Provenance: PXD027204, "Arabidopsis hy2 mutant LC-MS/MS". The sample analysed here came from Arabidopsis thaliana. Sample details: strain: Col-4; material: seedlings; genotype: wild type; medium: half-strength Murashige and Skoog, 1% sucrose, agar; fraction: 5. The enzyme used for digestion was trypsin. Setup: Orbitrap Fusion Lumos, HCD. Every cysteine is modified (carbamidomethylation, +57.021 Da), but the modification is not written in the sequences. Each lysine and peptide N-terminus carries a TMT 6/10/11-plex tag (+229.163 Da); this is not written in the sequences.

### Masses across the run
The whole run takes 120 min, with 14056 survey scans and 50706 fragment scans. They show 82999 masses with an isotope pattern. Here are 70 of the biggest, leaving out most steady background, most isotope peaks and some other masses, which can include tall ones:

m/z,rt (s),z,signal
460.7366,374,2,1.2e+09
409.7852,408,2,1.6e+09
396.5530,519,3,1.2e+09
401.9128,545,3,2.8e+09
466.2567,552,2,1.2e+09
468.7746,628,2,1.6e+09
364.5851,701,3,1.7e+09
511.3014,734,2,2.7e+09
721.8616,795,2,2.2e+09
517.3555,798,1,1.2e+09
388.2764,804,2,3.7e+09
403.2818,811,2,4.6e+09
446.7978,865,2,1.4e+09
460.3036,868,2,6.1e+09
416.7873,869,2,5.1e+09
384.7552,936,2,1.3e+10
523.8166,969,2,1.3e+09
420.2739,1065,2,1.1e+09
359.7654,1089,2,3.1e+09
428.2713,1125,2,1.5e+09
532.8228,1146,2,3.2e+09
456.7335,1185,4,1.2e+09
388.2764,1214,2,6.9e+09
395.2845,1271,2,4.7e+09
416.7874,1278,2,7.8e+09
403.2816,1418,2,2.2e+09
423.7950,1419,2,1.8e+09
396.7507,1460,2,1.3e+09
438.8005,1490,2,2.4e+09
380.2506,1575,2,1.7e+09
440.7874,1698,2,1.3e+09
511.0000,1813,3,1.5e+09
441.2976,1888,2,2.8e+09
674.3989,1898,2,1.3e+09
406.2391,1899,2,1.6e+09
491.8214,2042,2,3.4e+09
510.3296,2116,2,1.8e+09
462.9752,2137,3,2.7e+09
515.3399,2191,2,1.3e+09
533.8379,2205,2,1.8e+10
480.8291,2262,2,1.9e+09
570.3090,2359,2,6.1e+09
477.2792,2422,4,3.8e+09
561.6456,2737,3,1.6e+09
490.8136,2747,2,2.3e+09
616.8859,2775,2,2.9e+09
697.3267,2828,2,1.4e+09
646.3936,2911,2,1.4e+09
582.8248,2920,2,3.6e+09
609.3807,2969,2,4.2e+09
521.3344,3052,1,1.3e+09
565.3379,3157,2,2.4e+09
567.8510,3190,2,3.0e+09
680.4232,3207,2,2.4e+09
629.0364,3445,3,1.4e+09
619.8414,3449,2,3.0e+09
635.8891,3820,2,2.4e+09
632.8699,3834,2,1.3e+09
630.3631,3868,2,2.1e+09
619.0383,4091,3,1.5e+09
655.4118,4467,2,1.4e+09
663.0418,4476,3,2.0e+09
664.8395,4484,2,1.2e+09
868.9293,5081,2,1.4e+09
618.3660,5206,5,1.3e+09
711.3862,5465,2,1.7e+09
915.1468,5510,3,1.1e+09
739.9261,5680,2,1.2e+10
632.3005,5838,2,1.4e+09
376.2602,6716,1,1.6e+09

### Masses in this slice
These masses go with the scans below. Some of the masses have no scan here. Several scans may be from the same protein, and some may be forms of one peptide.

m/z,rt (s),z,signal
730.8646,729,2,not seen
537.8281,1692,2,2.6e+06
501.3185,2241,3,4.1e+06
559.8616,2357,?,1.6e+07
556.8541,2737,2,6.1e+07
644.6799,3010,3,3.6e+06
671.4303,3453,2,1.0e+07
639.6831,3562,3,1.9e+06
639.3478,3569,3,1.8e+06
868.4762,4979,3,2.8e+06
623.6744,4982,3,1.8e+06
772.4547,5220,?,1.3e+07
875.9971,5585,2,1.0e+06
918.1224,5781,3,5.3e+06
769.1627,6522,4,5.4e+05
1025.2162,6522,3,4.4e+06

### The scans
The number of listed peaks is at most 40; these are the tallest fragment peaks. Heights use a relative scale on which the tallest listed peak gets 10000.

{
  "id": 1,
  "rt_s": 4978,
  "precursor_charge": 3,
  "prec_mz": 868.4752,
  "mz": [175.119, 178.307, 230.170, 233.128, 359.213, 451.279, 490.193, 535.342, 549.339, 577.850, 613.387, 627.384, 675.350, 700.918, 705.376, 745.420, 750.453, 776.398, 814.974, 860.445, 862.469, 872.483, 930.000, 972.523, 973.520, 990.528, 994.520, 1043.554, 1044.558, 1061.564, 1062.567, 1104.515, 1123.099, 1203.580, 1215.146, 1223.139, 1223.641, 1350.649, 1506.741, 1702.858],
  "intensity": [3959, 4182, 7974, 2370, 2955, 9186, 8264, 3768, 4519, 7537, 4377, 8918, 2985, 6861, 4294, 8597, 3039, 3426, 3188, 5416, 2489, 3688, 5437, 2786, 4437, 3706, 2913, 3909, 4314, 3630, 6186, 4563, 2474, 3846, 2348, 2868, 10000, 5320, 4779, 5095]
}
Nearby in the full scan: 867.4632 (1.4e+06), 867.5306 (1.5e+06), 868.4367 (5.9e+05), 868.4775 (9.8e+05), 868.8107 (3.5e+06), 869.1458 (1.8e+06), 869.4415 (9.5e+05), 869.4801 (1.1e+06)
Sequences that fit: {"EGGAKPVGVFVEDDENTILR": "high"}
Peak labels:
- y1 +R, 175.119
- y6, 745.420
- y7 +D, 860.445
- y9 +ED, 1104.515
- y10 +V, 1203.580
- y11 +F, 1350.649
- y13 +GV, 1506.741
- y15 +PV, 1702.858
- y19++, 1123.099
- b1 +E, 359.213
- b5++, 451.279
- b7++ +PV, 549.339
- b8++ +G, 577.850
- b9++ +V, 627.384
- b10++ +F, 700.918
- b11++ +V, 750.453
- b12++ +E, 814.974
- b13++ +D, 872.483
- b14++ +D, 930.000
- b15++ +E, 994.520
- b19++, 1215.146
- p-H2O+++, 862.469
- whole tag, 230.170

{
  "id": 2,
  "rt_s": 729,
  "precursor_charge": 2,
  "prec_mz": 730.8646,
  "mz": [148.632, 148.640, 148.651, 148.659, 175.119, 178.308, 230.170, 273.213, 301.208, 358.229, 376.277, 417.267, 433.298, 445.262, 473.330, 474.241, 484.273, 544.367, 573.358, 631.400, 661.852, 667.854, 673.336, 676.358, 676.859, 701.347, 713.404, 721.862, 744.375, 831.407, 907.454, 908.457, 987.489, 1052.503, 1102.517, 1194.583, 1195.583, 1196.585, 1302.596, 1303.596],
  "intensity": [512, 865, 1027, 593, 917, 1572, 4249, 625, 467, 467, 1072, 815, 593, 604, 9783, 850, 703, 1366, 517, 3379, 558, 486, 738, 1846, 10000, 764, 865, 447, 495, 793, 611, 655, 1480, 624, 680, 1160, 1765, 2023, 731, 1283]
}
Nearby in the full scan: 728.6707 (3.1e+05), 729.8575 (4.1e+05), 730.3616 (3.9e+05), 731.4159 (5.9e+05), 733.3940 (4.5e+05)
Sequences that fit: {"EDGAAASPSPSSR": "fairly high"}
Peak labels:
- y1 +R, 175.119
- y11, 987.489
- y12 +D, 1102.517
- b2 +ED, 474.241
- b5 +GAA, 673.336
- b6 +A, 744.375
- b7 +S, 831.407
- p-H2O++, 721.862
- whole tag, 230.170

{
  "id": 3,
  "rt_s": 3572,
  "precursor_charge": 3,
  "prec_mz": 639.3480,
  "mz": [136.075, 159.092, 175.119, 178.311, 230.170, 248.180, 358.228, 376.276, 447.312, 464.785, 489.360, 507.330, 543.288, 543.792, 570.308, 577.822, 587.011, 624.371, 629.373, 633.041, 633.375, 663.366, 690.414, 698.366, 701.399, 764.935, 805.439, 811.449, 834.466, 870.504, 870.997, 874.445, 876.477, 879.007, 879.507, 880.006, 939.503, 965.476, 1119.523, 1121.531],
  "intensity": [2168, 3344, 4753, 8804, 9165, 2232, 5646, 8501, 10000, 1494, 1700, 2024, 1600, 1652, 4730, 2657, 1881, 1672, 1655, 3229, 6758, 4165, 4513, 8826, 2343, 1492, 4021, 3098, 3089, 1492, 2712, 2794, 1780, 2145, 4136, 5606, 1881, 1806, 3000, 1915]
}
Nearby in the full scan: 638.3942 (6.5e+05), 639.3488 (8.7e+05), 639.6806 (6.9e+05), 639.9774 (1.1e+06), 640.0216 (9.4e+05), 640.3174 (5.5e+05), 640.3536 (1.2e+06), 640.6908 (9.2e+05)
Sequences that fit: {"QPDQLQTADGWAK": "high"}
Peak labels:
- y1 +K, 376.276
- y2 +A, 447.312
- y4 +GW, 690.414
- y5 +D, 805.439
- y6 +A, 876.477
- b1 +Q, 358.228
- b3 +PD, 570.308
- b4 +Q, 698.366
- b5 +L, 811.449
- b6 +Q, 939.503
- immonium W, 159.092
- whole tag, 230.170

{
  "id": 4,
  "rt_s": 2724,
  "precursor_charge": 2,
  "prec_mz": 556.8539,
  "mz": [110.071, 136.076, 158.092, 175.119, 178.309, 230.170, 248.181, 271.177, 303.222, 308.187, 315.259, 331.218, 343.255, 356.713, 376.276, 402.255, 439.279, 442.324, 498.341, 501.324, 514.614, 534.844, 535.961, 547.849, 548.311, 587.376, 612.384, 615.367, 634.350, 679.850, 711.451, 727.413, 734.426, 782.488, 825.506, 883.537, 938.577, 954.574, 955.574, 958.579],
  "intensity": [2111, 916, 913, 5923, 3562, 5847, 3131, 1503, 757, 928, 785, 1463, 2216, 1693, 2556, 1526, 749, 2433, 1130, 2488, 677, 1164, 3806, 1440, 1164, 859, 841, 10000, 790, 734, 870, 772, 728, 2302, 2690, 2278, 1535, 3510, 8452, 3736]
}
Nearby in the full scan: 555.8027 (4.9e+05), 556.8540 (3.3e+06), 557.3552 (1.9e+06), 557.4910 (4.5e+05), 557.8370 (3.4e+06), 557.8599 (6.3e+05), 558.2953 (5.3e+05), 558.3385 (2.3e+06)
Sequences that fit: {"TAVNPLLR": "high"}
Peak labels:
- y1 +R, 175.119
- y4 +PLL, 498.341
- y5 +N, 612.384
- y6 +V, 711.451
- y7 +A, 782.488
- b1 +T, 331.218
- b2 +A, 402.255
- b3 +V, 501.324
- b4 +N, 615.367
- b6 +PL, 825.506
- y1-NH3, 158.092
- y2-NH3, 271.177
- a1, 303.222
- p-H2O++, 547.849
- whole tag, 230.170

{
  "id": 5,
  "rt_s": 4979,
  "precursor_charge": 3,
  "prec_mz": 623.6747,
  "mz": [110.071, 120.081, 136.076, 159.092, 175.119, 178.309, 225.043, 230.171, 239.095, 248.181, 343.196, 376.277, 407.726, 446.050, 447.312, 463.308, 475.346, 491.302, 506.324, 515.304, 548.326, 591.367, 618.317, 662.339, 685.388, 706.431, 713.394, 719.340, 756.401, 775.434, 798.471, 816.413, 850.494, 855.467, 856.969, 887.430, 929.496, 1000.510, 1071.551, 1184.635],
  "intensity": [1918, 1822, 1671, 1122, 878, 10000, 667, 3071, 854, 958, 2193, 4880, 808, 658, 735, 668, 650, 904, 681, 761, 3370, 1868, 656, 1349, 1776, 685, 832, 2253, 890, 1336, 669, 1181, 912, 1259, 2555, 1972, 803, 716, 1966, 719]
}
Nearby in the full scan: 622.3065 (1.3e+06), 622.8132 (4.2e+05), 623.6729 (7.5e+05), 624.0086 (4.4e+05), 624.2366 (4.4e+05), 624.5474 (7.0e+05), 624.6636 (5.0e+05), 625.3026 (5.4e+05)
Sequences that fit: {"MDGWPALAIHGDK": "high"}
Peak labels:
- y1 +K, 376.277
- y2 +D, 491.302
- y3 +G, 548.326
- y4 +H, 685.388
- y4++, 343.196
- y5 +I, 798.471
- b4, 719.340
- b6 +PA, 887.430
- b7 +L, 1000.510
- b8 +A, 1071.551
- b9 +I, 1184.635
- immonium H, 110.071
- immonium W, 159.092
- whole tag, 230.171

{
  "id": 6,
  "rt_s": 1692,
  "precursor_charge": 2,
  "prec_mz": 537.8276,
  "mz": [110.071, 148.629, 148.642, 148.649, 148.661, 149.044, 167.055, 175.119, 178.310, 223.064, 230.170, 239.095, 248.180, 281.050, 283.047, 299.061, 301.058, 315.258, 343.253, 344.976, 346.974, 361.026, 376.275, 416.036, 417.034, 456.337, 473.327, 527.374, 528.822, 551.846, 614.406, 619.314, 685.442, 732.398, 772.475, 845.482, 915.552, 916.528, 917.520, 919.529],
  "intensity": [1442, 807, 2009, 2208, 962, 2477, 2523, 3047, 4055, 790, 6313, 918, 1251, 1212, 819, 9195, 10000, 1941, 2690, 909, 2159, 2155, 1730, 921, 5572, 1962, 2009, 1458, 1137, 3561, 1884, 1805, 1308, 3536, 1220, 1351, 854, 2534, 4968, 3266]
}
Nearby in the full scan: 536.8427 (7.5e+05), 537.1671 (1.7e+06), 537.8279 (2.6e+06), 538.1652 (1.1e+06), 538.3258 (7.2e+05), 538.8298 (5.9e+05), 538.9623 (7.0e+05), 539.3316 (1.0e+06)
Sequences that fit: {"LIASASQR": "high"}
Peak labels:
- y1 +R, 175.119
- y6, 619.314
- y7 +I, 732.398
- b1 +L, 343.253
- b2 +I, 456.337
- b3 +A, 527.374
- b4 +S, 614.406
- b5 +A, 685.442
- b6 +S, 772.475
- a1, 315.258
- p-H2O++, 528.822
- whole tag, 230.170

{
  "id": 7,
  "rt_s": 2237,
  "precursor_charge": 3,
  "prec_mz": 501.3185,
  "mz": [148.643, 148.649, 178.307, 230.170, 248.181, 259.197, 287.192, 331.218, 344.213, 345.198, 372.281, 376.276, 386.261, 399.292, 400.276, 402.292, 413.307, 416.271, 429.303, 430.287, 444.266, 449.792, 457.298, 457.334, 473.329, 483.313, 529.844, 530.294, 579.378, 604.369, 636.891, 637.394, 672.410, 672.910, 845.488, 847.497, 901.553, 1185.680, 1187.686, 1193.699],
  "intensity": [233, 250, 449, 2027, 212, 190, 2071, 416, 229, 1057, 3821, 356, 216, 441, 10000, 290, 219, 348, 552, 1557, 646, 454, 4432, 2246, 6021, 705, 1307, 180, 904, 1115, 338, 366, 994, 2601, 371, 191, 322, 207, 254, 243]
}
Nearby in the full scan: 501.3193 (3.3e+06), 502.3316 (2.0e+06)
Sequences that fit: {"DVPKPMK": "low"}
Peak labels:
- y1 +K, 376.276
- y3 +PM, 604.369
- y5++ +PK, 529.844
- y6++ +V, 579.378
- b1 +D, 345.198
- b2 +V, 444.266
- b4++ +PK, 449.792
- a2, 416.271
- whole tag, 230.170

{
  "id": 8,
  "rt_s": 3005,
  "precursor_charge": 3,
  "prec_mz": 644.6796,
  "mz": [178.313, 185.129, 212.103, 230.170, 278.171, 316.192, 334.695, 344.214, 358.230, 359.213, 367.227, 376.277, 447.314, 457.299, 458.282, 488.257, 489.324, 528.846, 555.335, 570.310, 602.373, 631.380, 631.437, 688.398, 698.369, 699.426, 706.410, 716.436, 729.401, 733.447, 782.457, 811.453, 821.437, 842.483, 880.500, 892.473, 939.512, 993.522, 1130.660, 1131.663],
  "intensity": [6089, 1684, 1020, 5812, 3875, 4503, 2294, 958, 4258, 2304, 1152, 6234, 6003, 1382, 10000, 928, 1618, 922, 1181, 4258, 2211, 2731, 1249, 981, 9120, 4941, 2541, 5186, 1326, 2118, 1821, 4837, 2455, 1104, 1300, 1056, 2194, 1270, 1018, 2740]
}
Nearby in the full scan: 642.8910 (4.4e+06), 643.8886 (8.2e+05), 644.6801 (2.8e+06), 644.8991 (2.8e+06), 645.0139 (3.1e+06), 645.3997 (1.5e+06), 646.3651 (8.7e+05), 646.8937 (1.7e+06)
Compared with scan 3, the neutral mass is about 15.99 Da heavier. Shared peaks include scan 3's b1, b3, b4, b5, b6, y1 and y2. Moved by the same mass: that scan's y4 to 706.410, y5 to 821.437, y6 to 892.473.
Sequences that fit: {"QPDQLQTADGW(+15.99)AK": "medium"}
Peak labels:
- y1 +K, 376.277
- y2 +A, 447.314
- y4 +GW(+15.99), 706.410
- y5 +D, 821.437
- y6 +A, 892.473
- y7 +T, 993.522
- b1 +Q, 358.230
- b3 +PD, 570.310
- b4 +Q, 698.369
- b5 +L, 811.453
- b6 +Q, 939.512
- y3-H2O, 631.380
- y4-H2O, 688.398
- y7-H2O++, 488.257
- whole tag, 230.170

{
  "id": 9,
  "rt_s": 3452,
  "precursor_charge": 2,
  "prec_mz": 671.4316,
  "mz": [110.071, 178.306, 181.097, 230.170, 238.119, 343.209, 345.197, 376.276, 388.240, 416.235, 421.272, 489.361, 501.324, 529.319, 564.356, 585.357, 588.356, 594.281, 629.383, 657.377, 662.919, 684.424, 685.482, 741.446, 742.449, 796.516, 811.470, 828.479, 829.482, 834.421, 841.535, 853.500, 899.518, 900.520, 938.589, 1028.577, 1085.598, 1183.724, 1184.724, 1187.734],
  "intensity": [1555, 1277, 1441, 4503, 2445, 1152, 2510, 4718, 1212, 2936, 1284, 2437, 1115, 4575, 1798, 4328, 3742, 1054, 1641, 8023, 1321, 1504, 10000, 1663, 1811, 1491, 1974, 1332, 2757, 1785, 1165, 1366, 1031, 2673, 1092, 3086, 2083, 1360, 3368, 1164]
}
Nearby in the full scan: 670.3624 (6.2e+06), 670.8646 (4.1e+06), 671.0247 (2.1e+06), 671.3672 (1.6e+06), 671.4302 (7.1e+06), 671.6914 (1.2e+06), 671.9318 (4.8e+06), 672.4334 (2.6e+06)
Sequences that fit: {"DALQPVLK": "high"}
Peak labels:
- y1 +K, 376.276
- y2 +L, 489.361
- y4 +PV, 685.482
- b1 +D, 345.197
- b2 +A, 416.235
- b3 +L, 529.319
- b4 +Q, 657.377
- b6 +PV, 853.500
- y5-NH3, 796.516
- a2, 388.240
- a3, 501.324
- a4, 629.383
- p-NH3++, 662.919
- whole tag, 230.170

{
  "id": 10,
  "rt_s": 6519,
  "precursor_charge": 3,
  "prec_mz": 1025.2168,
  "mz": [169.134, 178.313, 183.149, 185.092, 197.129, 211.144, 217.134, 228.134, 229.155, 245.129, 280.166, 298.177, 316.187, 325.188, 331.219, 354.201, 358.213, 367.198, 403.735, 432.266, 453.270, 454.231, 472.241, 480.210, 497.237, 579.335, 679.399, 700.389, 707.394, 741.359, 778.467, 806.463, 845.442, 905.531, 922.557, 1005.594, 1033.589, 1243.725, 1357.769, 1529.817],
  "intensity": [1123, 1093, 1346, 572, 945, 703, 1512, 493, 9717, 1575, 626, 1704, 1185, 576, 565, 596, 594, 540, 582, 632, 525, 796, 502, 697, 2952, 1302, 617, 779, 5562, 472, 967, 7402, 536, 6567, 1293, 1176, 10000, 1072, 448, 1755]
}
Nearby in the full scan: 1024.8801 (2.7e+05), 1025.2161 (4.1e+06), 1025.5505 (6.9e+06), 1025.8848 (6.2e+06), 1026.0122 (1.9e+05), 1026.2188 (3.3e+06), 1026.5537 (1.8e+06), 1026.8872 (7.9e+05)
Sequences that fit: {"TTFQVVQPINGDPFIGSLETPVTSSPL": "high"}
Peak labels:
- y2 +PL, 229.155
- y3 +S, 316.187
- y7, 700.389
- b1 +T, 331.219
- b2 +T, 432.266
- b3 +F, 579.335
- b4 +Q, 707.394
- b5 +V, 806.463
- b6 +V, 905.531
- b7 +Q, 1033.589
- b9 +PI, 1243.725
- b10 +N, 1357.769
- b12 +GD, 1529.817
- y2-H2O, 211.144
- y3-H2O, 298.177
- a4, 679.399
- a5, 778.467
- a7, 1005.594
- int. PV-CO, 169.134
- int. SP, 185.092
- int. PV, 197.129
- int. PF-CO, 217.134
- int. QV, 228.134
- int. PF, 245.129
- int. VQP, 325.188
- int. PFI, 358.213
- int. PVTSS, 472.241
- int. PINGD, 497.237

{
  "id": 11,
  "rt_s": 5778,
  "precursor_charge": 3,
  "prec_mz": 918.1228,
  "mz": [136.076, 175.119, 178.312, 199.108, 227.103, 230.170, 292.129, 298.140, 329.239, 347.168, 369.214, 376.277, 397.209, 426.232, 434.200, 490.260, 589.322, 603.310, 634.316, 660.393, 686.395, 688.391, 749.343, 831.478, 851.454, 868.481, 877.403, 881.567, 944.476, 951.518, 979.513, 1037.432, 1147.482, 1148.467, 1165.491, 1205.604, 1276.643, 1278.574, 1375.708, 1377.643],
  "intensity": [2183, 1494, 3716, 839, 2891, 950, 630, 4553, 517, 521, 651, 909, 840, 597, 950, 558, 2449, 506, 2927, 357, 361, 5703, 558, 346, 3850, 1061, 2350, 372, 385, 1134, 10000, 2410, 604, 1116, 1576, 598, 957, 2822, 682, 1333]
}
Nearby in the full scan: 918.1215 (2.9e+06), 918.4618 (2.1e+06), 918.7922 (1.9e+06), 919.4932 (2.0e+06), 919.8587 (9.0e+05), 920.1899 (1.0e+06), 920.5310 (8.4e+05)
Sequences that fit: {"VMEVYQPEAVVLQCGADSLSGDR": "high"}
Peak labels:
- y1 +R, 175.119
- y3 +GD, 347.168
- y4 +S, 434.200
- y6 +SL, 634.316
- y7 +D, 749.343
- y9 +GA, 877.403
- y10 +C, 1037.432
- y11 +Q, 1165.491
- y12 +L, 1278.574
- y13 +V, 1377.643
- b1 +V, 329.239
- b3 +ME, 589.322
- b4 +V, 688.391
- b5 +Y, 851.454
- b6 +Q, 979.513
- b8 +PE, 1205.604
- b9 +A, 1276.643
- b10 +V, 1375.708
- y11-H2O, 1147.482
- y11-NH3, 1148.467
- a4, 660.393
- a6, 951.518
- int. PE-CO, 199.108
- int. PE, 227.103
- int. YQ, 292.129
- int. PEA, 298.140
- int. PEAV, 397.209
- immonium Y, 136.076
- whole tag, 230.170

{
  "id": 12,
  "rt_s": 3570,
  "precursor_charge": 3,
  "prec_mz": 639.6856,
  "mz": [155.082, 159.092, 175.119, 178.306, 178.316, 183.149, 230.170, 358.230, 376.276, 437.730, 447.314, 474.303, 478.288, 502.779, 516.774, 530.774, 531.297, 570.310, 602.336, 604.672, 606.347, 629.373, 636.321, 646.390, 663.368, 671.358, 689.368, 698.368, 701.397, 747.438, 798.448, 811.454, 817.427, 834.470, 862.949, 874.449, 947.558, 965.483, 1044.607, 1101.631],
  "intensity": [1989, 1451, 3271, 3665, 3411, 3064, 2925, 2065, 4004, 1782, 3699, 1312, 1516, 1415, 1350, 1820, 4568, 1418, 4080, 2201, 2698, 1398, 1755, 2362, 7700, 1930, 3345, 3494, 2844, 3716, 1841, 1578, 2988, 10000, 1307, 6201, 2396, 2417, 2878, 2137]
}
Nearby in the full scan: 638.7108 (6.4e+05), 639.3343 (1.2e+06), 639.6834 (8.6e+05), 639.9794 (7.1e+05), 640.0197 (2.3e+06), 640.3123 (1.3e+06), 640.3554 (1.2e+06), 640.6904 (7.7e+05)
Sequences that fit: {"QPDQLQTADGWAK at M+1": "high"}
Peak labels:
- y1 +K, 376.276
- y2 +A, 447.314
- b1 +Q, 358.230
- b3 +PD, 570.310
- b4 +Q, 698.368
- b5 +L, 811.454
- immonium W, 159.092
- whole tag, 230.170

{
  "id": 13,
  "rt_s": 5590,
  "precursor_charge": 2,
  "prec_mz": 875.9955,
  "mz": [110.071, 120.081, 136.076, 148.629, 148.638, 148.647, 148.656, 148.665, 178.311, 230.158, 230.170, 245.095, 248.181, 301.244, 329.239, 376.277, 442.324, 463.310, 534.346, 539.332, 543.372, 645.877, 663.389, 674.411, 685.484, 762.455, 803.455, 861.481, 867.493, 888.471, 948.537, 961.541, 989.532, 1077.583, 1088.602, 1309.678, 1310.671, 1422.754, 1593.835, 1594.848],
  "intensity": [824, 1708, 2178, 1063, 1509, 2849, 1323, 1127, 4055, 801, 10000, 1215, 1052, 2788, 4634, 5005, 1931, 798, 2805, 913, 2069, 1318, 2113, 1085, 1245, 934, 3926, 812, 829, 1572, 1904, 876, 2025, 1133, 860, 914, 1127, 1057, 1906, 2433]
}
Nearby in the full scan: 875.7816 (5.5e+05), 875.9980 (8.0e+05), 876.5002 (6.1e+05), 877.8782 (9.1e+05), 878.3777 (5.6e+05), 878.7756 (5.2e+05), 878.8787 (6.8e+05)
Sequences that fit: {"VLTMEWVEGTK": "high"}
Peak labels:
- y1 +K, 376.277
- y3 +GT, 534.346
- y4 +E, 663.389
- y5 +V, 762.455
- y6 +W, 948.537
- y7 +E, 1077.583
- y9 +TM, 1309.678
- y10 +L, 1422.754
- b1 +V, 329.239
- b2 +L, 442.324
- b3 +T, 543.372
- b4 +M, 674.411
- b5 +E, 803.455
- b6 +W, 989.532
- b7 +V, 1088.602
- a1, 301.244
- a6, 961.541
- whole tag, 230.170
- y9 iso1, 1310.671

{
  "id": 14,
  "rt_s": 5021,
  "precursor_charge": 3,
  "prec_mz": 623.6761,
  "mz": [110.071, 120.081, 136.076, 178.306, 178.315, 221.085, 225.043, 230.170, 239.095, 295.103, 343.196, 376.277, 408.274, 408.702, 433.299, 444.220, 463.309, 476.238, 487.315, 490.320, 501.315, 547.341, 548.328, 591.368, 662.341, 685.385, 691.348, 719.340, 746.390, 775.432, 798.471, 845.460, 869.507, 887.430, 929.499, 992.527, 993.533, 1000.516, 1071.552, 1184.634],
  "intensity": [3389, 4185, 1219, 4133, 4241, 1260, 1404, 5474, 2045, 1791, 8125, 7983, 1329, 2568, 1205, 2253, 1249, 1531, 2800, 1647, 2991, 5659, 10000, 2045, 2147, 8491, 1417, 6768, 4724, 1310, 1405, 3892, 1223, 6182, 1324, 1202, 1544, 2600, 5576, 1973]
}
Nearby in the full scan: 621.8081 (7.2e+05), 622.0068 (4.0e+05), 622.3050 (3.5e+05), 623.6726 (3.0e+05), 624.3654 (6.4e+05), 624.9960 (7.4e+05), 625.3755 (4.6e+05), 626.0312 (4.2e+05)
Same precursor as scan 5. Recurring here: scan 5's b7, b8, b9, y1, y3, y4, y4++ and y5.
Sequences that fit: {"MDGWPALAIHGDK": "high"}
Peak labels:
- y1 +K, 376.277
- y3 +GD, 548.328
- y4 +H, 685.385
- y4++, 343.196
- y5 +I, 798.471
- y6 +A, 869.507
- b2 +MD, 476.238
- b4 +GW, 719.340
- b6 +PA, 887.430
- b7 +L, 1000.516
- b8 +A, 1071.552
- b9 +I, 1184.634
- y12-NH3++, 746.390
- a4, 691.348
- immonium H, 110.071
- whole tag, 230.170

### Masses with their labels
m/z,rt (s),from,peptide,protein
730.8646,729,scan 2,EDGAAASPSPSSR,ABC1K3
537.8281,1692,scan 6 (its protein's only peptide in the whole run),LIASASQR,hypothetical protein (A0A654ENF0) (rests on one peptide)
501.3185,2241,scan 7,DVPKPMK (only a guess),"hypothetical protein (A0A7G2FIF1), if the peptide is right"
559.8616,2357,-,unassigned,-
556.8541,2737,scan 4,TAVNPLLR,PSAL
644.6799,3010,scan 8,QPDQLQTADGW(+15.99)AK (uncertain),"PSAL, if the peptide is right"
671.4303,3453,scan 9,DALQPVLK,ABC1K3
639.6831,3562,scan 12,QPDQLQTADGWAK at M+1,PSAL
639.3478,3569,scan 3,QPDQLQTADGWAK,PSAL
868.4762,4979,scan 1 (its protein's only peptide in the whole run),EGGAKPVGVFVEDDENTILR,PAI3 (or a close relative) (rests on one peptide)
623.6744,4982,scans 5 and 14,MDGWPALAIHGDK,hypothetical protein (A0A7G2FIF1)
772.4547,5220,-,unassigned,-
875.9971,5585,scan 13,VLTMEWVEGTK,ABC1K3
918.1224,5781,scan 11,VMEVYQPEAVVLQCGADSLSGDR,hypothetical protein (A0A7G2FIF1)
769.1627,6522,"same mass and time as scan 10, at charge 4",TTFQVVQPINGDPFIGSLETPVTSSPL,PSAL
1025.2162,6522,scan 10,TTFQVVQPINGDPFIGSLETPVTSSPL,PSAL

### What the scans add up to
- Scans 2, 9 and 13: 3 peptides of Protein ACTIVITY OF BC1 COMPLEX KINASE 3, chloroplastic (ABC1K3, Q9MA15). These scans cover residues 52-64, 331-341 and 568-575 of its 711 residues.
- Scans 3, 4, 10 and 12: 3 peptides of Photosystem I reaction center subunit XI, chloroplastic (PSAL, Q9SUI4). These scans cover residues 57-83, 96-103 and 177-189 of its 219 residues. Scan 8 may belong here too.
- Scans 5, 11 and 14: 2 peptides of hypothetical protein (AT9943_LOCUS22923, A0A7G2FIF1). These scans cover residues 432-444 and 842-864 of its 1053 residues. Scan 7 may belong here too.